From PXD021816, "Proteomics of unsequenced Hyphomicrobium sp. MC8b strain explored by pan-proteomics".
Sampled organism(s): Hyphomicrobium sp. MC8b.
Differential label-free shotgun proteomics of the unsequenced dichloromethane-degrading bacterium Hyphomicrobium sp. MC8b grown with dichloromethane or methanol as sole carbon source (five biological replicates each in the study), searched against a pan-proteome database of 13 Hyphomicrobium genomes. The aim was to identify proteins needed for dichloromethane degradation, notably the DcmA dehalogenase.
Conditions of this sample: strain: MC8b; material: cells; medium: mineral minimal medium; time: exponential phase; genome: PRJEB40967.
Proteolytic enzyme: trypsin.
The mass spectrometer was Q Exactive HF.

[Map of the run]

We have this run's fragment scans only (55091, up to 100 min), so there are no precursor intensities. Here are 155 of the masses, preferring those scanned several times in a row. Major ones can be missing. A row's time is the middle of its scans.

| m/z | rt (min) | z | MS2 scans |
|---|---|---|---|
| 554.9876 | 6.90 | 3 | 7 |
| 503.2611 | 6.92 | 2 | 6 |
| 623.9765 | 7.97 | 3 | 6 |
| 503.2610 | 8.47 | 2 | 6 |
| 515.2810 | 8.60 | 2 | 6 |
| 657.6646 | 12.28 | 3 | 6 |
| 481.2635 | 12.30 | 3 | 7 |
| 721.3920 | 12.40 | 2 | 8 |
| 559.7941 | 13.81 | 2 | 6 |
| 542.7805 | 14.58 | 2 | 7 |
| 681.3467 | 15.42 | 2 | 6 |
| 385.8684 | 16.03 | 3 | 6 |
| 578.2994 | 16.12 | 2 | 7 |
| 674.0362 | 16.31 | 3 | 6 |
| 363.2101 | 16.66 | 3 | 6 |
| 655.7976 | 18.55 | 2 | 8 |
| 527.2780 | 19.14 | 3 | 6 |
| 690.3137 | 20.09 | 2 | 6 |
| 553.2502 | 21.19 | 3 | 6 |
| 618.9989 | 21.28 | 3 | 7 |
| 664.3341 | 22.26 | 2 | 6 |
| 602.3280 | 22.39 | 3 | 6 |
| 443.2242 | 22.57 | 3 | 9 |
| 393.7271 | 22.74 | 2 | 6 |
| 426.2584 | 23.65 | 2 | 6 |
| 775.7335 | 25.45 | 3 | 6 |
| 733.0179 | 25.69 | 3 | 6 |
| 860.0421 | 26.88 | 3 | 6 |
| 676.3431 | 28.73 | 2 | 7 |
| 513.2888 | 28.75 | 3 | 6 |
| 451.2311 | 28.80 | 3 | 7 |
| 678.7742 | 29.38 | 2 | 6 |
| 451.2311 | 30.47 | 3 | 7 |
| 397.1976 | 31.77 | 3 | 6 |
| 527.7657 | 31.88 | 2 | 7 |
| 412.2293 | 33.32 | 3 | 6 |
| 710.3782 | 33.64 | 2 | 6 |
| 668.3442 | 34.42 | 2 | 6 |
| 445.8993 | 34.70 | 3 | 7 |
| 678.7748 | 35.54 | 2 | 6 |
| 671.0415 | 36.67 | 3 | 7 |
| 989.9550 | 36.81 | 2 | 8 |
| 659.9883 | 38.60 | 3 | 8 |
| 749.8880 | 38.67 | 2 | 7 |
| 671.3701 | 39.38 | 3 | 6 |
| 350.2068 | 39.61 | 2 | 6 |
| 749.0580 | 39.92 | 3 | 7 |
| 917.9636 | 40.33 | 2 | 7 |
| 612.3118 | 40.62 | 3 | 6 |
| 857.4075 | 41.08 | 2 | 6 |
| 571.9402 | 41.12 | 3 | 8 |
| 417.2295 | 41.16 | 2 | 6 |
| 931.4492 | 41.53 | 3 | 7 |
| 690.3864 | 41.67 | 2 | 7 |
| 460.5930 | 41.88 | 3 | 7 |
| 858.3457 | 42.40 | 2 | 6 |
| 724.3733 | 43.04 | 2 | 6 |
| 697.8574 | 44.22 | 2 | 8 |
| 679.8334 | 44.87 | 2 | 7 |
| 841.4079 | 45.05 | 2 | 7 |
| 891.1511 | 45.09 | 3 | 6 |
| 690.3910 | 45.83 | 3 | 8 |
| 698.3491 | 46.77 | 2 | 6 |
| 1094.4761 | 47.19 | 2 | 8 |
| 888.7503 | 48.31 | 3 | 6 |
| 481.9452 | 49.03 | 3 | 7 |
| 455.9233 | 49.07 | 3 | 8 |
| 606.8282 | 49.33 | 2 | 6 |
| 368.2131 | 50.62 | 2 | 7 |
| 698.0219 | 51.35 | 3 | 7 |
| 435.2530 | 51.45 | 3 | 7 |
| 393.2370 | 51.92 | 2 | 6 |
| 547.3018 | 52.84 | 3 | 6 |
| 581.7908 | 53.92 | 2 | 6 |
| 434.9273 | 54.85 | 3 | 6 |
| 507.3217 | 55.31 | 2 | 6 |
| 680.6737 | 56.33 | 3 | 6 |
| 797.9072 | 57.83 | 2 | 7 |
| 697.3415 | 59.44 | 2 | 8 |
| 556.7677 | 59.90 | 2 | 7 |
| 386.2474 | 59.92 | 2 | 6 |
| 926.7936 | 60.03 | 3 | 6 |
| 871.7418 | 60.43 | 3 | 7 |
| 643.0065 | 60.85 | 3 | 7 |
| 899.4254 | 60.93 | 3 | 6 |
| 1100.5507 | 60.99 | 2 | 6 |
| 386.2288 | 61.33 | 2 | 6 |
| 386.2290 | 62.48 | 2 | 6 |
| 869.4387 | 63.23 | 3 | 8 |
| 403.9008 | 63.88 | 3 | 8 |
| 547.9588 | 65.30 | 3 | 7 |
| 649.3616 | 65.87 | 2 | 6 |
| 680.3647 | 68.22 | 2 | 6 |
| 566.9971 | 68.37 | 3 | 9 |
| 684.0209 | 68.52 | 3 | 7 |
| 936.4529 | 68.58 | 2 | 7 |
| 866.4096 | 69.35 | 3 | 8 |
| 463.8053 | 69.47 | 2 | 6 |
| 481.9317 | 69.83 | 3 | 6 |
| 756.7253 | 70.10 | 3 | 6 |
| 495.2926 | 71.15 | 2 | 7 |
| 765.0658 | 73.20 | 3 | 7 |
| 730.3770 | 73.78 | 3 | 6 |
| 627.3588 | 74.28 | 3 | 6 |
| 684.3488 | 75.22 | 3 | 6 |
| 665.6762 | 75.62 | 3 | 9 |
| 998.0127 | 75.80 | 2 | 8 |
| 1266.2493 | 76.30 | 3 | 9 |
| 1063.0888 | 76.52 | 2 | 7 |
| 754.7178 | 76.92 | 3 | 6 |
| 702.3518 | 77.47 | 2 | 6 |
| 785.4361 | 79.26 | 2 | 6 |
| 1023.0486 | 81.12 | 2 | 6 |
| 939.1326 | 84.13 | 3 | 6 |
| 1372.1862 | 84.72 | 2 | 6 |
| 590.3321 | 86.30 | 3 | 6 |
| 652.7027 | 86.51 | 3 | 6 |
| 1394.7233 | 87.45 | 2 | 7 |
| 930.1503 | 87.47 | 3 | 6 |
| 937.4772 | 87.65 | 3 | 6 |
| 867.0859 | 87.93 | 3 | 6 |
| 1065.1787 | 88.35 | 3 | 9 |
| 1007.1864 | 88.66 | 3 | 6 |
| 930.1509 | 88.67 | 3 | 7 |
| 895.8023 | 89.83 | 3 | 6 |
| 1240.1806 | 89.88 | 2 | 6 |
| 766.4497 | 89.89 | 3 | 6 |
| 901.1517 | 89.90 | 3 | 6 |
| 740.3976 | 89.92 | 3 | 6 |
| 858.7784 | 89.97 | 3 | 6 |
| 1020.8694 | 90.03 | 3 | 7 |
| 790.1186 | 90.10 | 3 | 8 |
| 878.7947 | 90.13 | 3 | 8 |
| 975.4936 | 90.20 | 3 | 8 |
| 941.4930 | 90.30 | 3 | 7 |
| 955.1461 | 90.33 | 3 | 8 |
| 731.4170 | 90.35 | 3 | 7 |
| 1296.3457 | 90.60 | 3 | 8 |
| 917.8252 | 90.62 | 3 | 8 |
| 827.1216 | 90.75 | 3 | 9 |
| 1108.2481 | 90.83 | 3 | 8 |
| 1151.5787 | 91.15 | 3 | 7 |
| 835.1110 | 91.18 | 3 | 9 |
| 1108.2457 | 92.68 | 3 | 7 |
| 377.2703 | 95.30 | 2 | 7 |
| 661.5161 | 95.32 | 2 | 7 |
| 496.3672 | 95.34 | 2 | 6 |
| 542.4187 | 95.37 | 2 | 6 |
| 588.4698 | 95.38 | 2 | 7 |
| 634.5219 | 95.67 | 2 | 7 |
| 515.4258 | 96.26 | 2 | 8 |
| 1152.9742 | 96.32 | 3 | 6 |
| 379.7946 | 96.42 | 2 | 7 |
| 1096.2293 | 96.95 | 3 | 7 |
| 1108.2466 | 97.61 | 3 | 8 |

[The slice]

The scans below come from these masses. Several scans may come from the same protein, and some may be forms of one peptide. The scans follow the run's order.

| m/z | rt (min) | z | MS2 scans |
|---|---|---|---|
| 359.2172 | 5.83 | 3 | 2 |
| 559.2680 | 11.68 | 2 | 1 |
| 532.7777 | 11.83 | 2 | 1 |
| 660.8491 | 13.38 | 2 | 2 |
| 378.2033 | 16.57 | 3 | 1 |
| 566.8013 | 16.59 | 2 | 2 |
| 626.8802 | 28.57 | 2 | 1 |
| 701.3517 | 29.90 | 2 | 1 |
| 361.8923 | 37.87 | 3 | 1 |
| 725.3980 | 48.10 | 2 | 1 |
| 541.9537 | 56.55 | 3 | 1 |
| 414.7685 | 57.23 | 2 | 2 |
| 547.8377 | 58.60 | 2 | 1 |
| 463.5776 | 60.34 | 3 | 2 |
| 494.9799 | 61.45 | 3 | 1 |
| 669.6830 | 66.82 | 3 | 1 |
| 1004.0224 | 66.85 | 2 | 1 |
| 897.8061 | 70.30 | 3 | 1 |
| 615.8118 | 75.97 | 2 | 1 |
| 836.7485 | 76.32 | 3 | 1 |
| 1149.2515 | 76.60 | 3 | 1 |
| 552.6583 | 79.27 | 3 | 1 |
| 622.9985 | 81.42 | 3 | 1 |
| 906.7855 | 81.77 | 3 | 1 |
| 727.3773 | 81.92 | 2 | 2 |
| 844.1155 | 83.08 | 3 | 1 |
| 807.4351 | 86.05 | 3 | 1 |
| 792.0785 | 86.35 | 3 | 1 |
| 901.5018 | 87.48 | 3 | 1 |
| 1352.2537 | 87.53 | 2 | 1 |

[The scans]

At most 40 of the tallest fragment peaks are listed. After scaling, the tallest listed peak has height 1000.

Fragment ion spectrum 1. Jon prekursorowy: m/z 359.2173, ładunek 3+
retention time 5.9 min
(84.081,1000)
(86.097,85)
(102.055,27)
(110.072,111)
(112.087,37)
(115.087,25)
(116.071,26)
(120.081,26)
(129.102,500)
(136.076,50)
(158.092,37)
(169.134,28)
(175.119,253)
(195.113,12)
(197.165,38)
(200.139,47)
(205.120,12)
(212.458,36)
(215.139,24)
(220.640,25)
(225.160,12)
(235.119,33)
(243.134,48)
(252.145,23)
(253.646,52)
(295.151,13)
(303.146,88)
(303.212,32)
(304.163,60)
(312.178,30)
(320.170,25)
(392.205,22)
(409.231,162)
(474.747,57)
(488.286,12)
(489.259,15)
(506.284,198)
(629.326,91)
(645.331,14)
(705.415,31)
Identified fragments: imm K-NH3 at 84.08; y1 at 175.12; y4 at 506.28; y3 at 409.23; imm H at 110.07; imm L/I at 86.10; y4²⁺ at 253.65; imm R-NH3 at 112.09; y1-NH3 at 158.09; y6 at 705.42; y2 at 312.18; imm E at 102.06; y3-NH3 at 392.21; y4-NH3 at 489.26; y2-NH3 at 295.15; b2-NH3 at 225.16; y3²⁺ at 205.12
Best candidate: KLEAKPPHR, probability 99%

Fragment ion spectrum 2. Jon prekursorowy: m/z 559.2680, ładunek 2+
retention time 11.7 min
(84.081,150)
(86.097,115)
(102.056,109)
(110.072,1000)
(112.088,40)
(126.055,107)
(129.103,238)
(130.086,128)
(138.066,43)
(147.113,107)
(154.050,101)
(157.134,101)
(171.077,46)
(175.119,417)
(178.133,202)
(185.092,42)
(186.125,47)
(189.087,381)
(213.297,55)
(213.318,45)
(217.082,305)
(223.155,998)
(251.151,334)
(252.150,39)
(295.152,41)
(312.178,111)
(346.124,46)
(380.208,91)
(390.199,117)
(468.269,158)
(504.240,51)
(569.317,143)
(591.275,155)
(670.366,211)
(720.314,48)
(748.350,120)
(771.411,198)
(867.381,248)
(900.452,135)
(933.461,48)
Identified fragments: imm H at 110.07; a2 at 223.16; int. ES-CO at 189.09; b2 at 251.15; int. ES at 217.08; y8 at 867.38; y1-H2O at 129.10; y6 at 591.28; imm K-NH3 at 84.08; y1-NH3 at 130.09; y4 at 390.20; imm L/I at 86.10; imm E at 102.06; y1 at 147.11; b3-H2O at 380.21; y5 at 504.24; y7 at 720.31
Best candidate: HIFESNGGEK, probability 99%

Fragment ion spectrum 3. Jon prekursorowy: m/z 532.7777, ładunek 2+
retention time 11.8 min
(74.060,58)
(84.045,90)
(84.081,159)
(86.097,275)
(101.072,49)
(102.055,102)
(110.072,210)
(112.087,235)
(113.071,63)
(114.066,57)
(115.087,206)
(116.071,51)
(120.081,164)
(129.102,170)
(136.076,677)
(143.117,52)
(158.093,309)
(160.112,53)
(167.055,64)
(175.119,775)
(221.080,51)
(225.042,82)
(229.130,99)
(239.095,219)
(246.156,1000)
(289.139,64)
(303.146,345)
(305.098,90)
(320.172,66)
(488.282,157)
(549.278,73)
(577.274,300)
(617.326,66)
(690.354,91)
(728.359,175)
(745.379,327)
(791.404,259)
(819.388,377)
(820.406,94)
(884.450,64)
Identified fragments: y2 at 246.16; y1 at 175.12; imm Y at 136.08; b6 at 819.39; b2-NH3 at 303.15; y6 at 745.38; y1-NH3 at 158.09; b4 at 577.27; imm L/I at 86.10; a6 at 791.40; imm R-NH3 at 112.09; y6-NH3 at 728.36; y4 at 488.28; imm E at 102.06; y2-NH3 at 229.13; b5 at 690.35; imm E-H2O at 84.05; a4 at 549.28; b2 at 320.17; y5 at 617.33; y7-NH3 at 884.45; b4²⁺ at 289.14; imm Q at 101.07
Best candidate: YRQELEAR, probability 99%

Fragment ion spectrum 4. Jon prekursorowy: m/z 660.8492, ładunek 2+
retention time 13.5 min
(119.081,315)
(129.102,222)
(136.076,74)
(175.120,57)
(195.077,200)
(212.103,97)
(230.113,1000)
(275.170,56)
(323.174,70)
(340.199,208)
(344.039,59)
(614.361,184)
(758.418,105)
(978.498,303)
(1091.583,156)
Identified fragments: b2 at 230.11; y10 at 978.50; y1-H2O at 129.10; int. PNK at 340.20; y6 at 614.36; y11 at 1091.58; y8 at 758.42; b2-H2O at 212.10; imm Y at 136.08; y3 at 275.17
Best candidate: TQIGYGSPNKAGK, probability 90%

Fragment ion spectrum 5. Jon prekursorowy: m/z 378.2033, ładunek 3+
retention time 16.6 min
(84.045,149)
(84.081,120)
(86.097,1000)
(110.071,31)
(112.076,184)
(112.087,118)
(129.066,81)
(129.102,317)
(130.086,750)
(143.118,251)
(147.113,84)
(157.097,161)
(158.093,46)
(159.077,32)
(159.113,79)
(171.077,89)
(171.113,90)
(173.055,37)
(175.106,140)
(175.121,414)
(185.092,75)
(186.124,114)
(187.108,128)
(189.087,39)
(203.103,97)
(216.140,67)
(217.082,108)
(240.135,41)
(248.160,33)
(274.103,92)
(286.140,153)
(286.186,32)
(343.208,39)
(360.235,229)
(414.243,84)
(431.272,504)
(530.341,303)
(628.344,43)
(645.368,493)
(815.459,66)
Identified fragments: imm L/I at 86.10; y4 at 431.27; y6 at 645.37; y1 at 175.12; y5 at 530.34; int. GI-CO at 143.12; y3 at 360.24; int. DGI at 286.14; a2 at 175.11; imm K-NH3 at 84.08; imm R-NH3 at 112.09; int. GK at 186.12; int. TD at 217.08; b2 at 203.10; int. TDG at 274.10; int. GI at 171.11; y4-NH3 at 414.24; int. AG at 129.07; b2-H2O at 185.09; y4²⁺ at 216.14; y1-NH3 at 158.09; y6-NH3 at 628.34; int. TD-CO at 189.09; y3-NH3 at 343.21; int. DG at 173.06; y2-NH3 at 286.19
Best candidate: TTDGIDVAGKR, probability 99%

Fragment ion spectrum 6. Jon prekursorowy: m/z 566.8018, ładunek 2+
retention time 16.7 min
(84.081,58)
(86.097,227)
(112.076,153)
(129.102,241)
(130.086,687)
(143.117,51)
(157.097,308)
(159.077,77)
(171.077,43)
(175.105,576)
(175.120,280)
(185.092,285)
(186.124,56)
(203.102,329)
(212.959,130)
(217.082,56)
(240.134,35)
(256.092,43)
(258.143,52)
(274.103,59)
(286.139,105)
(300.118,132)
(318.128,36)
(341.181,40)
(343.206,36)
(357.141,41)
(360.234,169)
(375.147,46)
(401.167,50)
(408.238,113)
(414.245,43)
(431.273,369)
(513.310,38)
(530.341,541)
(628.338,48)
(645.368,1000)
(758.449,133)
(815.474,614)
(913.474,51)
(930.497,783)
Same neutral mass as scan 5, at another charge and at about the same time. The peaks in common include that scan's b2, y1, y3, y4, y5 and y6.
Identified fragments: y6 at 645.37; y9 at 930.50; y8 at 815.47; a2 at 175.11; y5 at 530.34; y4 at 431.27; b2 at 203.10; b2-H2O at 185.09; y1 at 175.12; imm L/I at 86.10; y3 at 360.23; y7 at 758.45; b3-H2O at 300.12; y8²⁺ at 408.24; int. DGI at 286.14; int. TDG at 274.10; imm K-NH3 at 84.08; int. TD at 217.08; int. GK at 186.12; y9-NH3 at 913.47; int. DGID at 401.17; y6-NH3 at 628.34; b4 at 375.15; y4-NH3 at 414.25; int. TDG-H2O at 256.09; b4-H2O at 357.14; y5-NH3 at 513.31; b3 at 318.13; y3-NH3 at 343.21
Best candidate: TTDGIDVAGKR, probability 99%

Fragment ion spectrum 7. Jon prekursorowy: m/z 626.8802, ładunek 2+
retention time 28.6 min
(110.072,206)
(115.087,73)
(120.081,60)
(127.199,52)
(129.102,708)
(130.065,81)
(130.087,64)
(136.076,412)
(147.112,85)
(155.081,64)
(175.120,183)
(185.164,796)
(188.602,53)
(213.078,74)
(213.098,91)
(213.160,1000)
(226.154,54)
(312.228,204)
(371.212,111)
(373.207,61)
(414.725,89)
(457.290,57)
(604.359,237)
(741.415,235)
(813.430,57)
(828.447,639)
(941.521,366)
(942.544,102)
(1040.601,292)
Identified fragments: b2 at 213.16; a2 at 185.16; y1-H2O at 129.10; y7 at 828.45; y8 at 941.52; y9 at 1040.60; y5 at 604.36; y6 at 741.42; imm H at 110.07; b3 at 312.23; y6²⁺ at 371.21; y7²⁺ at 414.73; y1 at 147.11; y1-NH3 at 130.09; imm F at 120.08; y4 at 457.29; y2-H2O at 226.15
Best candidate: VIVISHFGRPK, probability 99%

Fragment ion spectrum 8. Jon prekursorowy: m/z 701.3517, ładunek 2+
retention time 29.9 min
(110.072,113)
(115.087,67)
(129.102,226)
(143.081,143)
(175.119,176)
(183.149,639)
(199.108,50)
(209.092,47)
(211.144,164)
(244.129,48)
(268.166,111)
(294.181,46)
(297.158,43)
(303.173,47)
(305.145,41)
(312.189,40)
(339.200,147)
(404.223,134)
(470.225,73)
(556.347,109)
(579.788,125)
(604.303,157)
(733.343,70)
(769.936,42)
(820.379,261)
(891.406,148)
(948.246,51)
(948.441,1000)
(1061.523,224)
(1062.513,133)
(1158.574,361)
Identified fragments: y10 at 948.44; int. PL-CO at 183.15; y12 at 1158.57; y8 at 820.38; y11 at 1061.52; y1 at 175.12; int. PL at 211.14; y6 at 604.30; y9 at 891.41; int. PLGA at 339.20; b2 at 143.08; y4 at 404.22; y12²⁺ at 579.79; int. PLG at 268.17; y7 at 733.34; a2 at 115.09; int. TP at 199.11; b3 at 244.13; y3 at 303.17; int. TPL-H2O at 294.18; int. TPL at 312.19
Best candidate: AATPLGASEAETGAR, probability 99%

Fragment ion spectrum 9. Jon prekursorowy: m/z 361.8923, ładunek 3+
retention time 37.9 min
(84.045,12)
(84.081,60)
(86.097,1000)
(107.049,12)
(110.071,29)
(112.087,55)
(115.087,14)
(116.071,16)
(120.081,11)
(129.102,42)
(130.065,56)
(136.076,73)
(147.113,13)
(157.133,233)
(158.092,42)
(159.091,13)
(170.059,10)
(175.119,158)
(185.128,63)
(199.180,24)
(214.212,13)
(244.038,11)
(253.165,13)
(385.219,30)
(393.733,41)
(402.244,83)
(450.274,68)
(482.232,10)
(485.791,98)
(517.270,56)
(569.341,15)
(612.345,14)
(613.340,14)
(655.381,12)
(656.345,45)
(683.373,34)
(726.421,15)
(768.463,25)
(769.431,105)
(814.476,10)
Identified fragments: imm L/I at 86.10; a2 at 157.13; y1 at 175.12; y6-NH3 at 769.43; y8²⁺ at 485.79; y3 at 402.24; y7²⁺ at 450.27; b2 at 185.13; y4 at 517.27; imm R-NH3 at 112.09; y5-NH3 at 656.35; y1-NH3 at 158.09; y6²⁺ at 393.73; y3-NH3 at 385.22
Best candidate: IAIIRDNLR, probability 99%

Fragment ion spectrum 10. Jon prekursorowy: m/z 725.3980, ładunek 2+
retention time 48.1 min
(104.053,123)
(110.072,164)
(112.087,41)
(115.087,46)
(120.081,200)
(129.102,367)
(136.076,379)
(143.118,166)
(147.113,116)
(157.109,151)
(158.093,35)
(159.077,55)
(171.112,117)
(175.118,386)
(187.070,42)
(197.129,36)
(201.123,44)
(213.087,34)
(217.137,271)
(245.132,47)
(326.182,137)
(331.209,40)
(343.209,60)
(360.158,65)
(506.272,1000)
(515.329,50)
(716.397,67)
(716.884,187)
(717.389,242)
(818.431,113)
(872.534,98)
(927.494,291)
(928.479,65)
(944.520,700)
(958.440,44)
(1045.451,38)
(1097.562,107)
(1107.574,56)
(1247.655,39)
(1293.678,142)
Identified fragments: none
Best candidate: unidentified

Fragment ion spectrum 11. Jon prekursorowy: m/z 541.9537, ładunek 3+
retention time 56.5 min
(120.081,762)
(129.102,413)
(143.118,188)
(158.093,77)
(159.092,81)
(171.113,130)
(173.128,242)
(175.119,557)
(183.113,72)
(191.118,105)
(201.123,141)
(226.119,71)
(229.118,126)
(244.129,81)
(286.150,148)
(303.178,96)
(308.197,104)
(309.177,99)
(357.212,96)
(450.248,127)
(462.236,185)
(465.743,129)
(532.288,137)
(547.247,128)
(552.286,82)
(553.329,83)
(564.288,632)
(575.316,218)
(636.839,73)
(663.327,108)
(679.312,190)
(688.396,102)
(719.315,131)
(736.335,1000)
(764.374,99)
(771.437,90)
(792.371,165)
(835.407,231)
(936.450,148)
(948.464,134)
Identified fragments: y6 at 736.34; imm F at 120.08; y4 at 564.29; y1 at 175.12; int. TV-CO at 173.13; y7 at 835.41; b5 at 575.32; y5 at 679.31; b4 at 462.24; y2-NH3 at 286.15; y8 at 936.45; int. TV at 201.12; y6-NH3 at 719.32; y3 at 450.25; int. DI at 229.12; a2 at 191.12; b6 at 688.40; int. KDI at 357.21; y2 at 303.18; b7-H2O at 771.44; int. KD at 244.13; y1-NH3 at 158.09; int. TV-H2O at 183.11
Best candidate: FAKDILTVGDNFQR, probability 99%

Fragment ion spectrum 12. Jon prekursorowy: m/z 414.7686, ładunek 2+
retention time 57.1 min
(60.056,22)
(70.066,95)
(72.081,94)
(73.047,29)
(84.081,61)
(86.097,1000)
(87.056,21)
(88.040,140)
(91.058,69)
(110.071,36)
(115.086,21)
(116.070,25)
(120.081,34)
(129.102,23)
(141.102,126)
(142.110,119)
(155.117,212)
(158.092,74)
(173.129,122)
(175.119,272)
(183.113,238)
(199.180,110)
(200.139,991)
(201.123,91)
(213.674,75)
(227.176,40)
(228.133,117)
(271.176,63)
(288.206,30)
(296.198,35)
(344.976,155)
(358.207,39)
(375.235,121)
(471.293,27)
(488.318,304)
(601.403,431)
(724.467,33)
Identified fragments: imm L/I at 86.10; a2 at 200.14; y5 at 601.40; y4 at 488.32; y1 at 175.12; int. LS-H2O at 183.11; int. LS-CO at 173.13; y3 at 375.24; b2 at 228.13; int. IL-CO at 199.18; int. LS at 201.12; y1-NH3 at 158.09; y2-NH3 at 271.18; int. IL at 227.18; y3-NH3 at 358.21; y2 at 288.21; y4-NH3 at 471.29; a1 at 87.06
Best candidate: NILLSIR, probability 90%

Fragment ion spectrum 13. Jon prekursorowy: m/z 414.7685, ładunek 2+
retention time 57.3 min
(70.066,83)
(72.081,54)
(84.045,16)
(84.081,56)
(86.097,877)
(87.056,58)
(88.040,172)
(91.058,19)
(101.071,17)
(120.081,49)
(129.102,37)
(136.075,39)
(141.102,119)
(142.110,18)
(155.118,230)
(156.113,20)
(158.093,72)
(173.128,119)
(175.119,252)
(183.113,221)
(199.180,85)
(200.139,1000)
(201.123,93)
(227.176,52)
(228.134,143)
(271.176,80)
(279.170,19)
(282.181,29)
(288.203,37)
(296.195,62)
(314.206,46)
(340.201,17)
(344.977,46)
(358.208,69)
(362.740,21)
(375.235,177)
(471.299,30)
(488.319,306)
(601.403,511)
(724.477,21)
The same precursor as scan 12 and at about the same time. Recurring here: that scan's b2, y1, y2, y3, y4 and y5.
Identified fragments: a2 at 200.14; imm L/I at 86.10; y5 at 601.40; y4 at 488.32; y1 at 175.12; int. LS-H2O at 183.11; y3 at 375.24; b2 at 228.13; int. LS-CO at 173.13; int. LS at 201.12; int. IL-CO at 199.18; y2-NH3 at 271.18; y1-NH3 at 158.09; y3-NH3 at 358.21; int. LLS-H2O at 296.20; a1 at 87.06; int. IL at 227.18; int. LLS at 314.21; y2 at 288.20
Best candidate: NILLSIR, probability 90%

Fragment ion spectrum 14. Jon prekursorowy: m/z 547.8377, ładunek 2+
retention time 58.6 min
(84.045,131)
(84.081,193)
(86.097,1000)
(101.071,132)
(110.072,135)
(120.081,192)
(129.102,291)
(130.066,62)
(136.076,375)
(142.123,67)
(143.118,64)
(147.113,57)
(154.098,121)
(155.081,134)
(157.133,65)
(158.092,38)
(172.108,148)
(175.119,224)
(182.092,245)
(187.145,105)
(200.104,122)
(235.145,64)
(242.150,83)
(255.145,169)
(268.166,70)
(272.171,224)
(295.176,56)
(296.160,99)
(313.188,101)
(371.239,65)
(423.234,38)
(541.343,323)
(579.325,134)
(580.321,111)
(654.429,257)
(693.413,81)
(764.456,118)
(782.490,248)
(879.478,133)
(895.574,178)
Identified fragments: imm L/I at 86.10; y5 at 541.34; y6 at 654.43; y7 at 782.49; b2-H2O at 182.09; y1 at 175.12; y2 at 272.17; y8 at 895.57; y2-NH3 at 255.15; a2 at 172.11; a1 at 101.07; imm Q-NH3 at 84.05; b2 at 200.10; b3 at 313.19; b3-NH3 at 296.16; int. IQ at 242.15; y3 at 371.24; b3-H2O at 295.18; y1-NH3 at 158.09; b4-H2O at 423.23
Best candidate: QAIQLGLVPR, probability 99%

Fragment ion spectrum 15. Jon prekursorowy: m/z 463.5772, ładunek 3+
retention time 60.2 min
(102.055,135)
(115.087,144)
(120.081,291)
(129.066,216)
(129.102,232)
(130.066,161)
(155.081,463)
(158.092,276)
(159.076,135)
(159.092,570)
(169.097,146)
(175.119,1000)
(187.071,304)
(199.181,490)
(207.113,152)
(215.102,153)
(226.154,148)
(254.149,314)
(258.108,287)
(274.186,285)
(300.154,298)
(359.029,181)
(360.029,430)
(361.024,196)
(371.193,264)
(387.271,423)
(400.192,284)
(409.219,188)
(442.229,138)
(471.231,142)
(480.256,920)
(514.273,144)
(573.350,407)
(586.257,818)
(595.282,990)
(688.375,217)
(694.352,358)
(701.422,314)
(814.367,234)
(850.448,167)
Identified fragments: y1 at 175.12; b5 at 586.26; imm W at 159.09; y3 at 387.27; y4 at 573.35; int. ADL at 300.15; y2 at 274.19; b3 at 400.19; y1-NH3 at 158.09; b7 at 814.37; y5 at 688.38; b4 at 471.23; imm E at 102.06
Best candidate: RNEADLDWLVR picked at isotope +2, probability 99%

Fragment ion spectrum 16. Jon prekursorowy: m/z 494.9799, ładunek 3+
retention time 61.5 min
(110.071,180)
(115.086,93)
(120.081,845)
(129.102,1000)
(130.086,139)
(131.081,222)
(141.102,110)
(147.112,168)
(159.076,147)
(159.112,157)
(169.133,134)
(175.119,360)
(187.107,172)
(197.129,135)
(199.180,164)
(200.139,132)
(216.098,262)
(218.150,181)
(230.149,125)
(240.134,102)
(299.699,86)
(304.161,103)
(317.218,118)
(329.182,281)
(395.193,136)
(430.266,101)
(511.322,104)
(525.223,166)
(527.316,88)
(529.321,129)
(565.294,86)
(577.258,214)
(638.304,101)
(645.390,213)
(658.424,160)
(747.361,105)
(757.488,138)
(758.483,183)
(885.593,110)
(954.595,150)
Identified fragments: y1-H2O at 129.10; int. LTN at 329.18; y6 at 645.39; y7 at 758.48; y2 at 218.15; b2 at 187.11; y1 at 147.11; y3²⁺ at 159.11; y9 at 954.60; y1-NH3 at 130.09; y2-H2O at 200.14; y3 at 317.22; b5-H2O at 511.32; int. STKI at 430.27; b10²⁺ at 527.32
Best candidate: VSTKIPVLTNLVAK, probability 99%

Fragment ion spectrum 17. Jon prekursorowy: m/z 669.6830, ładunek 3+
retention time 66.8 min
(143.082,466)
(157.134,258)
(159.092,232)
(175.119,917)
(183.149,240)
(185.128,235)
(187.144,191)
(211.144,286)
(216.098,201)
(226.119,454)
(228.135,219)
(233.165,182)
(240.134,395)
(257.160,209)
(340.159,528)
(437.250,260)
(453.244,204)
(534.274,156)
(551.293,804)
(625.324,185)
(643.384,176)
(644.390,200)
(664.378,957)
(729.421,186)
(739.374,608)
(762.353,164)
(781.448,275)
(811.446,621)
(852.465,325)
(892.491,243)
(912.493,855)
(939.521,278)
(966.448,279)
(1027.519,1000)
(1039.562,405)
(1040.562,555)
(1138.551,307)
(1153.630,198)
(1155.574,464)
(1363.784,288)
Identified fragments: y8 at 1027.52; y5 at 664.38; y1 at 175.12; y7 at 912.49; y4 at 551.29; y6 at 811.45; b7 at 739.37; int. PQN at 340.16; b2 at 143.08; y9 at 1155.57; int. PQ at 226.12; b5-H2O²⁺ at 240.13; b8 at 852.47; y9-NH3 at 1138.55; y3 at 437.25; int. NL at 228.14; y2-NH3 at 257.16; int. PQNL at 453.24; b6 at 625.32
Best candidate: AAEKPQNLQDTFLNYVR, probability 99%

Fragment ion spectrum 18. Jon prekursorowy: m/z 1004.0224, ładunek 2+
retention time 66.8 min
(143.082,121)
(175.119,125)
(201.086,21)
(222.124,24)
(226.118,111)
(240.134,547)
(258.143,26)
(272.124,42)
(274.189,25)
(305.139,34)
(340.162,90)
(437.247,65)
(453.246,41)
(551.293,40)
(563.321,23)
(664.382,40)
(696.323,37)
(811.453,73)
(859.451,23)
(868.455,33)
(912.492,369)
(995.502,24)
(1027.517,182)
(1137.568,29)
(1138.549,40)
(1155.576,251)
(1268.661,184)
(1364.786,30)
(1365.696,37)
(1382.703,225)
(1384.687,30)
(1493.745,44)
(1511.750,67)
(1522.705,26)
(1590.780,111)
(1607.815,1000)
The same neutral mass as scan 17, at another charge and at about the same time. The peaks in common include that scan's y1, y3, y4, y5, y6, y7, y8 and y9.
Identified fragments: y13 at 1607.82; int. EK-H2O at 240.13; y7 at 912.49; y9 at 1155.58; y11 at 1382.70; y10 at 1268.66; y8 at 1027.52; y1 at 175.12; b2 at 143.08; int. PQ at 226.12; y13-NH3 at 1590.78; int. PQN at 340.16; y6 at 811.45; y3 at 437.25; y12-NH3 at 1493.75; b3 at 272.12; int. PQNL at 453.25; y5 at 664.38; y4 at 551.29; y9-NH3 at 1138.55; y14²⁺ at 868.46; y9-H2O at 1137.57; int. EK at 258.14; y2 at 274.19; precursor-NH3²⁺ at 995.50; y14-H2O²⁺ at 859.45; int. AE at 201.09
Best candidate: AAEKPQNLQDTFLNYVR, probability 99%

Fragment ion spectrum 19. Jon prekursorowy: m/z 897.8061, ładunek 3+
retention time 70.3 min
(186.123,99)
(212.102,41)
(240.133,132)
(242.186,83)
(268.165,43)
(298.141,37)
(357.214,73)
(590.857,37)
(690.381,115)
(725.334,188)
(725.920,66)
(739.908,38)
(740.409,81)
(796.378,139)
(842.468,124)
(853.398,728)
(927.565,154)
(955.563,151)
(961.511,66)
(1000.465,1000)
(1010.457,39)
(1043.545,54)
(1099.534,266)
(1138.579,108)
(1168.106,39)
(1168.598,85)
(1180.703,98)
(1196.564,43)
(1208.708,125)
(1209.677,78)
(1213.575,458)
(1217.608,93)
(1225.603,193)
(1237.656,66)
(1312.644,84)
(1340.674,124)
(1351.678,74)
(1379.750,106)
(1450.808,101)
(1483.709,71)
Identified fragments: none
Best candidate: no confident match

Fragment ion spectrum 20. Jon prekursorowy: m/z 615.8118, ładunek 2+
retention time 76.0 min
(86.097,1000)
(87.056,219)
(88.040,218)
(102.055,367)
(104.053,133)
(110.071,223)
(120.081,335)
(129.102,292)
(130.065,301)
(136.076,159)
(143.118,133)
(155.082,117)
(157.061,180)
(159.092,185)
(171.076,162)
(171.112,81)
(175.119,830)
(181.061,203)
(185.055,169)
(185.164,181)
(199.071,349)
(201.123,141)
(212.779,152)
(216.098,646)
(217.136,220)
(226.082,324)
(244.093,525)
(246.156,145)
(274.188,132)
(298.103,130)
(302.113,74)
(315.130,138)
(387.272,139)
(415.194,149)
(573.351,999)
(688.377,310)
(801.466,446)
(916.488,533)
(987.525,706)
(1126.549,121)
Identified fragments: imm L/I at 86.10; y4 at 573.35; y1 at 175.12; y8 at 987.53; a2 at 216.10; y7 at 916.49; b2 at 244.09; y6 at 801.47; imm E at 102.06; b2-H2O at 226.08; y5 at 688.38; a1 at 87.06; imm D at 88.04; imm W at 159.09; int. LDW at 415.19; y3 at 387.27; b3 at 315.13; y2 at 274.19; b3-NH3 at 298.10; int. DW at 302.11
Best candidate: NEADLDWLVR, probability 99%

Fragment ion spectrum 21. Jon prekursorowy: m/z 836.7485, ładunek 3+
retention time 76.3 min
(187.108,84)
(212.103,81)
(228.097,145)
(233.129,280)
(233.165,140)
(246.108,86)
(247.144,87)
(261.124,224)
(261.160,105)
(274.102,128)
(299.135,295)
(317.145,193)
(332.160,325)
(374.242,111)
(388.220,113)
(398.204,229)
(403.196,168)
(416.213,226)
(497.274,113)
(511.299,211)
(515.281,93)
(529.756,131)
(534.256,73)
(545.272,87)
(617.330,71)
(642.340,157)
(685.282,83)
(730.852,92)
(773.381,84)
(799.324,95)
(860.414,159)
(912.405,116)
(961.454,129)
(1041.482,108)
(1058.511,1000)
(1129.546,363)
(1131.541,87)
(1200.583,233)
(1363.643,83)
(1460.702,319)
Identified fragments: y9 at 1058.51; y10 at 1129.55; int. PYA at 332.16; y13 at 1460.70; int. PY-CO at 233.13; y11 at 1200.58; b5-H2O at 398.20; b5 at 416.21; int. PY at 261.12; y4 at 511.30; int. SGTA at 317.15; int. PYAA at 403.20; y7 at 860.41; y5 at 642.34; int. SGT-H2O at 228.10; int. FL-CO at 233.17; y9²⁺ at 529.76; y8 at 961.45; int. TGD at 274.10; b6-H2O at 497.27; a5 at 388.22; y3 at 374.24; y9-NH3 at 1041.48; int. FL at 261.16; b6 at 515.28; y13²⁺ at 730.85; int. VF at 247.14; int. SGT at 246.11; y6 at 773.38; b2 at 187.11; int. PTSMMH at 685.28; y12 at 1363.64
Best candidate: VSGTAVFLTGDPYAAPTSMMHNLK, probability 99%

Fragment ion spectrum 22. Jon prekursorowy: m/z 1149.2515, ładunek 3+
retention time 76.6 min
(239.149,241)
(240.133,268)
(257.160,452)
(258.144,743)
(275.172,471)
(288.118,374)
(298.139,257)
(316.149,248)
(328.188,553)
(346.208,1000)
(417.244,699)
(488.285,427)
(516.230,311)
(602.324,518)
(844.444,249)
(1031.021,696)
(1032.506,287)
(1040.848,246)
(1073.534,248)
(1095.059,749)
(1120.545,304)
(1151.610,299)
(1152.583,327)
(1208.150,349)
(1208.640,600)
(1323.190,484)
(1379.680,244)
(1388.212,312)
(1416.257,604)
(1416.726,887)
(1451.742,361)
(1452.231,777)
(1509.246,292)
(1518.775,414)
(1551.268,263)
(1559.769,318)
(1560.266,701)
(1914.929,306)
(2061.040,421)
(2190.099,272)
Identified fragments: y3 at 346.21; y19²⁺ at 1095.06; y2-NH3 at 258.14; y28²⁺ 13C at 1560.27; y18²⁺ at 1031.02; b3 at 328.19; y23²⁺ at 1323.19; y2 at 275.17; y2-H2O at 257.16; y18 at 2061.04; y13 at 1518.78; int. TDA at 288.12; y26²⁺ at 1451.74; y21²⁺ at 1208.15; y28²⁺ at 1559.77; y10 at 1120.55; y20²⁺ at 1151.61; y27²⁺ at 1509.25; y28-NH3²⁺ at 1551.27; int. VTD-H2O at 298.14; int. VTD at 316.15
Best candidate: VEVTDAGETELIKGEQLDRIEFDEVNAVAQK, probability 90%

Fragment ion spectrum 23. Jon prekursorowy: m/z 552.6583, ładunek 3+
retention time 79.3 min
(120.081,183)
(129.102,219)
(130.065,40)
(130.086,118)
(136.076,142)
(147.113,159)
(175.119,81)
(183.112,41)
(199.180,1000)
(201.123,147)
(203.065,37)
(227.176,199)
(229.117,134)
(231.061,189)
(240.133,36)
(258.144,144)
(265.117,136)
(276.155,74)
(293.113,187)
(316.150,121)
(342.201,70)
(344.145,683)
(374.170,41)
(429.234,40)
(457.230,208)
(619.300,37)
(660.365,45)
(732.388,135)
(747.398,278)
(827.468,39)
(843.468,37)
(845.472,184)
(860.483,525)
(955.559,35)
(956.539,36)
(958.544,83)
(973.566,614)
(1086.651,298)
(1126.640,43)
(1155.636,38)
Identified fragments: a2 at 199.18; int. IDD at 344.15; y8 at 973.57; y7 at 860.48; y9 at 1086.65; y6 at 747.40; y1-H2O at 129.10; b4 at 457.23; b2 at 227.18; int. DD at 231.06; y1 at 147.11; int. LS at 201.12; y2-H2O at 258.14; int. ID at 229.12; y1-NH3 at 130.09; y2 at 276.16; b3 at 342.20; y5 at 660.37; int. LS-H2O at 183.11; a4 at 429.23; int. DD-CO at 203.07; y8-NH3 at 956.54; y8-H2O at 955.56
Best candidate: LIDDLLLLSRVEEK, probability 99%

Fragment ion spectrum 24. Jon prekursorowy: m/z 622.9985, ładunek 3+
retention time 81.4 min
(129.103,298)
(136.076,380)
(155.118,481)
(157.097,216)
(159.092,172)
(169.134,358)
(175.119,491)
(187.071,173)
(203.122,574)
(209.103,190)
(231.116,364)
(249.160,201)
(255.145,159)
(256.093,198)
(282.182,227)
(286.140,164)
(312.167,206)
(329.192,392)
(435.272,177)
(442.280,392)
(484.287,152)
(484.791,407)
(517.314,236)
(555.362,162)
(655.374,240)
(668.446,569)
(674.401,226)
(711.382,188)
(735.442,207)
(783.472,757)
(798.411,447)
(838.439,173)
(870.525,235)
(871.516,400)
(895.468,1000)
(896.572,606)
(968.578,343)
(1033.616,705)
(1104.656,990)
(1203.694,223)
Identified fragments: y7 at 895.47; y1 at 175.12; y6 at 798.41; b7 at 655.37; y5 at 711.38; y3 at 435.27; b3 at 286.14
Best candidate: DGIKAAVVSMPSFELFR, probability 90%

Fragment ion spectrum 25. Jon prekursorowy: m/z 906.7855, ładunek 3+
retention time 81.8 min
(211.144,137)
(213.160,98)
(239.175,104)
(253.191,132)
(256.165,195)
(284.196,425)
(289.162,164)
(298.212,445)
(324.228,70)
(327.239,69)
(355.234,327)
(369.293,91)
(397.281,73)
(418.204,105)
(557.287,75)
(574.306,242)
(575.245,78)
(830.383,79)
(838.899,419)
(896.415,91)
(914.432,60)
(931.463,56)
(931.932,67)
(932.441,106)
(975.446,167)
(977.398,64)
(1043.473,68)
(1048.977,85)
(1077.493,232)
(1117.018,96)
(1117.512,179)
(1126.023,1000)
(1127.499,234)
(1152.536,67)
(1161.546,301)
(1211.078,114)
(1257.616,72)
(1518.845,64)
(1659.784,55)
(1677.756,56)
Identified fragments: y19²⁺ at 1126.02; b3 at 298.21; int. ALV at 284.20; y13²⁺ at 838.90; int. ALVA at 355.23; y20²⁺ at 1161.55; y4 at 574.31; y18²⁺ at 1077.49; y19-NH3²⁺ at 1117.51; y16²⁺ at 975.45; y2 at 289.16; y21²⁺ at 1211.08; y15²⁺ 13C at 932.44; y3 at 418.20; int. LV at 213.16; y19-H2O²⁺ at 1117.02; y14²⁺ at 896.42; y17²⁺ at 1048.98; y13-NH3²⁺ at 830.38; int. PGFSAD at 575.25; b4 at 397.28; y10-NH3 at 1257.62; y8-NH3 at 1043.47; y15²⁺ at 931.93; y20-H2O²⁺ at 1152.54; y7-NH3 at 914.43; y7 at 931.46; y13-NH3 at 1659.78
Best candidate: IALVAPGFSADC(+57.02)LETLEELDRENR, probability 99%

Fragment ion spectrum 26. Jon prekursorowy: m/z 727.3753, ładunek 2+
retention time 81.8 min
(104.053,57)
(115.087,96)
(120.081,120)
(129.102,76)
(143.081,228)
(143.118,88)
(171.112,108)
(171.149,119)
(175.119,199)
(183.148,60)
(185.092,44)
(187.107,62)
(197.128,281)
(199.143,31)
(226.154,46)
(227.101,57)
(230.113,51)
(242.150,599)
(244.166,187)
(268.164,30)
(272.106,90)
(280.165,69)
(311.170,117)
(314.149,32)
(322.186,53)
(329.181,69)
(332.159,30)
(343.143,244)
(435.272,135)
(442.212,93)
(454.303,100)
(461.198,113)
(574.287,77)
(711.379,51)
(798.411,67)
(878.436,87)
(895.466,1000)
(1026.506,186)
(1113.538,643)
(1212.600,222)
Compared with scan 24, this peptide measures about 413.24 Da lighter. Recurring here: scan 24's y1, y3, y5, y6 and y7.
Identified fragments: y7 at 895.47; y9 at 1113.54; b3 at 242.15; b2 at 143.08; y10 at 1212.60; y1 at 175.12; y8 at 1026.51; y3 at 435.27; imm F at 120.08; int. VV-CO at 171.15; int. AV at 171.11; a2 at 115.09; int. AV-CO at 143.12; y7-NH3 at 878.44; int. PSFEL at 574.29; y6 at 798.41; int. VS at 187.11; imm M at 104.05; y2 at 322.19; y5 at 711.38; int. PS at 185.09; int. PSF-H2O at 314.15; int. VV at 199.14; int. PSF at 332.16
Best candidate: AAVVSMPSFELFR, probability 90%

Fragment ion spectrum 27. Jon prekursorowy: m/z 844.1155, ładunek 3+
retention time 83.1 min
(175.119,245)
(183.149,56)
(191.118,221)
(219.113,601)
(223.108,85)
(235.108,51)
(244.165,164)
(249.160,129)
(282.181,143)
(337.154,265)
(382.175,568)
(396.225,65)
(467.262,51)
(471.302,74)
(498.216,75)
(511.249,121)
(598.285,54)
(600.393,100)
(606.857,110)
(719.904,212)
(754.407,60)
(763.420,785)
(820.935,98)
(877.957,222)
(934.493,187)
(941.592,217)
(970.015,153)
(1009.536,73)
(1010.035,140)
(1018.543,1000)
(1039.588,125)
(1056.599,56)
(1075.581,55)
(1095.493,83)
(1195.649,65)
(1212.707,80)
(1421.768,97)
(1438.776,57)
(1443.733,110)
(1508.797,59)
Identified fragments: none
Best candidate: unassigned

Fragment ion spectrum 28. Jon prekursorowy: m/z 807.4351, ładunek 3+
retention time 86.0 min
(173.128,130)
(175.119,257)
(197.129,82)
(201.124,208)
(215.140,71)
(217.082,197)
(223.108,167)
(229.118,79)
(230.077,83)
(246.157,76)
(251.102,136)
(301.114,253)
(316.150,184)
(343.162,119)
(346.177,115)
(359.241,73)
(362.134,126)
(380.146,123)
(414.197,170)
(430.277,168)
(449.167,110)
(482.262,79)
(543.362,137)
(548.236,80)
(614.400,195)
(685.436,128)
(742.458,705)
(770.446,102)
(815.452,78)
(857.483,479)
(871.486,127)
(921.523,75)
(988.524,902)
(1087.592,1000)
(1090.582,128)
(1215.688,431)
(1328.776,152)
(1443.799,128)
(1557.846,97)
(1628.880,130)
Identified fragments: y8 at 742.46; y9 at 857.48; y1 at 175.12; int. AND at 301.11; b2 at 201.12; y6 at 614.40; int. LAND at 414.20; y4 at 430.28; y5 at 543.36; a2 at 173.13; y7 at 685.44; int. NDL at 343.16; b3-H2O at 346.18; y2 at 246.16; y3 at 359.24
Best candidate: LSYAEVLANDLKVM(+15.99)DGAAIALAR, probability 90%

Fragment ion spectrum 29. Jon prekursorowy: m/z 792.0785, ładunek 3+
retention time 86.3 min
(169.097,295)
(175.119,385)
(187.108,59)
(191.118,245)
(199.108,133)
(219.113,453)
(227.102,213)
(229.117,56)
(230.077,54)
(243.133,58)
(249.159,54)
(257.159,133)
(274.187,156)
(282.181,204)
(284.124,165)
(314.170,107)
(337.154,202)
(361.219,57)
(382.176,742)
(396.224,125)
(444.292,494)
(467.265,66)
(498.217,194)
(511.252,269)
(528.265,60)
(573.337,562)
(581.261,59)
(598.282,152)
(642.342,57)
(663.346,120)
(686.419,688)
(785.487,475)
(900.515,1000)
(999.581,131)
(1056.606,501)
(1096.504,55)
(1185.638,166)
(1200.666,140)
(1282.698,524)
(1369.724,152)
Identified fragments: none
Best candidate: unknown

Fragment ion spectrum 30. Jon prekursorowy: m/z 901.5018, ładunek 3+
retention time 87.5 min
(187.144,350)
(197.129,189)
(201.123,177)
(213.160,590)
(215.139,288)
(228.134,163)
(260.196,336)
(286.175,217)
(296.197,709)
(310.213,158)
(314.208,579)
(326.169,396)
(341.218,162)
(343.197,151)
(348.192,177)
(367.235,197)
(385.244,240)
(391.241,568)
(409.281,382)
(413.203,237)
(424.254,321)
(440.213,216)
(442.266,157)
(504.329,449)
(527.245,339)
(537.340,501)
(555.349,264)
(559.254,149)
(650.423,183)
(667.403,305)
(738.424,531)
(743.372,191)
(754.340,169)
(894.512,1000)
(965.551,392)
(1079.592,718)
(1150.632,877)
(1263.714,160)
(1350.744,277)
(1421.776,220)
Identified fragments: y8 at 894.51; y11 at 1150.63; y10 at 1079.59; b3-H2O at 296.20; b2 at 213.16; b3 at 314.21; y3 at 391.24; y6 at 738.42; b6-H2O at 537.34; int. PLD at 326.17; y9 at 965.55; b4-H2O at 409.28; int. IT-CO at 187.14; int. PLDNS at 527.25; y2 at 260.20; int. IT at 215.14; y13 at 1350.74; b6 at 555.35; int. SPLD at 413.20; y14 at 1421.78; int. TIA at 286.18; int. PLDN at 440.21; int. IT-H2O at 197.13; b7-H2O at 650.42; int. AYI at 348.19; int. IS at 201.12; int. AGV at 228.13; y12 at 1263.71; int. TIAG at 343.20
Best candidate: VITIAGISPLDNSASLANAGVAYIMLK, probability 99%

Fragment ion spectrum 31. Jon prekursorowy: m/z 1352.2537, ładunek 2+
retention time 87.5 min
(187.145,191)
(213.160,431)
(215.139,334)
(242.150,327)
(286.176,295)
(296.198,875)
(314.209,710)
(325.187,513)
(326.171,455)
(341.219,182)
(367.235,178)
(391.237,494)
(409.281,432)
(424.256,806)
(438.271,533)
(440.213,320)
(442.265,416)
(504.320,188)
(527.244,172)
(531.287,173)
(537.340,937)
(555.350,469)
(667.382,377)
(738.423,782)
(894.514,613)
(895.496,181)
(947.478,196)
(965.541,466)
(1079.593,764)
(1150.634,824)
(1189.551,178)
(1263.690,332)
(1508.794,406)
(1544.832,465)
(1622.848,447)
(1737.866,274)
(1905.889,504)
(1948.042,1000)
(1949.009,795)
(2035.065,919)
Identified fragments: y19 at 1948.04; b6-H2O at 537.34; y20 at 2035.07; b3-H2O at 296.20; y11 at 1150.63; y6 at 738.42; y10 at 1079.59; b3 at 314.21; y8 at 894.51; y3 at 391.24; b6 at 555.35; y9 at 965.54; int. PLD at 326.17; y16 at 1622.85; b4-H2O at 409.28; b2 at 213.16; y15 at 1508.79; y5 at 667.38; int. IT at 215.14; y12 at 1263.69; int. IAG at 242.15; int. PLDN at 440.21; int. TIA at 286.18; y17 at 1737.87; int. IT-CO at 187.15; y4 at 504.32; int. PLDNS at 527.24
Best candidate: VITIAGISPLDNSASLANAGVAYIMLK picked at isotope +1, probability 99%

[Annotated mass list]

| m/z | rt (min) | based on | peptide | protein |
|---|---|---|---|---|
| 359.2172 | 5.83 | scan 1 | KLEAKPPHR | kup |
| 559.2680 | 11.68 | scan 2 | HIFESNGGEK | hemH |
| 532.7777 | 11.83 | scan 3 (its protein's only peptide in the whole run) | YRQELEAR | Chloride channel protein (N0B2A5) (rests on one peptide) |
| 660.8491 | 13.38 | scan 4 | TQIGYGSPNKAGK | Transketolase (A0A1I7NVC2) |
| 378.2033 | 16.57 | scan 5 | TTDGIDVAGKR | a variant or close relative of pgk |
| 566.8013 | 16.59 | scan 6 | TTDGIDVAGKR | a variant or close relative of pgk |
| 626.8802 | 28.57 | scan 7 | VIVISHFGRPK | pgk |
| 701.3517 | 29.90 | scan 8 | AATPLGASEAETGAR | - |
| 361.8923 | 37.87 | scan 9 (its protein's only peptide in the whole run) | IAIIRDNLR | Uncharacterized protein (A0A1I7N301) (rests on one peptide) |
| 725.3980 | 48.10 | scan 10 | unlabelled | - |
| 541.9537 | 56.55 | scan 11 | FAKDILTVGDNFQR | - |
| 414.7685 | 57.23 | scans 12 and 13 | NILLSIR | kup |
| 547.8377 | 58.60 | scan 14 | QAIQLGLVPR | kup |
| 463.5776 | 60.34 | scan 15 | RNEADLDWLVR picked at isotope +2 | kup |
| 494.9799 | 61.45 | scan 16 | VSTKIPVLTNLVAK | pgk |
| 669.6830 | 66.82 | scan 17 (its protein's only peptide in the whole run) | AAEKPQNLQDTFLNYVR | hfq (rests on one peptide) |
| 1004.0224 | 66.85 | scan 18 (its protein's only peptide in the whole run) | AAEKPQNLQDTFLNYVR | hfq (rests on one peptide) |
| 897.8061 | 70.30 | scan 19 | unlabelled | - |
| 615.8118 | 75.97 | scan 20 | NEADLDWLVR | kup |
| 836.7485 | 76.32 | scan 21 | VSGTAVFLTGDPYAAPTSMMHNLK | kup |
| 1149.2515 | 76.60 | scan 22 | VEVTDAGETELIKGEQLDRIEFDEVNAVAQK | - |
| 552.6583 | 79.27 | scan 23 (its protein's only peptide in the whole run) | LIDDLLLLSRVEEK | histidine kinase (A0A1I7MVC3) (rests on one peptide) |
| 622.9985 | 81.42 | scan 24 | DGIKAAVVSMPSFELFR | Transketolase (A0A1I7NVC2) |
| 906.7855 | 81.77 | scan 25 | IALVAPGFSADC(+57.02)LETLEELDRENR | hemH |
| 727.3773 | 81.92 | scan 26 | AAVVSMPSFELFR | Transketolase (A0A1I7NVC2) |
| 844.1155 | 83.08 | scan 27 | unlabelled | - |
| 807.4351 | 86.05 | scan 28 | LSYAEVLANDLKVM(+15.99)DGAAIALAR | pyrH |
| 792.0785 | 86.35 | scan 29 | unlabelled | - |
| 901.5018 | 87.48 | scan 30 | VITIAGISPLDNSASLANAGVAYIMLK | Efflux pump membrane transporter (A0A1I7NIM2) |
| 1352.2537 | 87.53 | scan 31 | VITIAGISPLDNSASLANAGVAYIMLK picked at isotope +1 | Efflux pump membrane transporter (A0A1I7NIM2) |

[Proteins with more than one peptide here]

- Scans 1, 12, 13, 14, 15, 20 and 21: 6 peptides of Probable potassium transport system protein Kup (kup, A0A1I7MWU7, Hyphomicrobium facile). These scans cover residues 330-339, 469-512 and 521-527 of its 638 residues.
- Scans 2 and 25: 2 peptides of Ferrochelatase (hemH, N0BG33, Hyphomicrobium denitrificans). These scans cover residues 286-319 of its 348 residues.
- Scans 4, 24 and 26: 3 peptides of Transketolase (SAMN04488557_3742, A0A1I7NVC2, Hyphomicrobium facile). These scans cover residues 254-266 and 578-594 of its 670 residues.
- Scans 5, 6, 7 and 16: 3 peptides of Phosphoglycerate kinase (pgk, A0A1I7NVB5, Hyphomicrobium facile) or of its close relatives.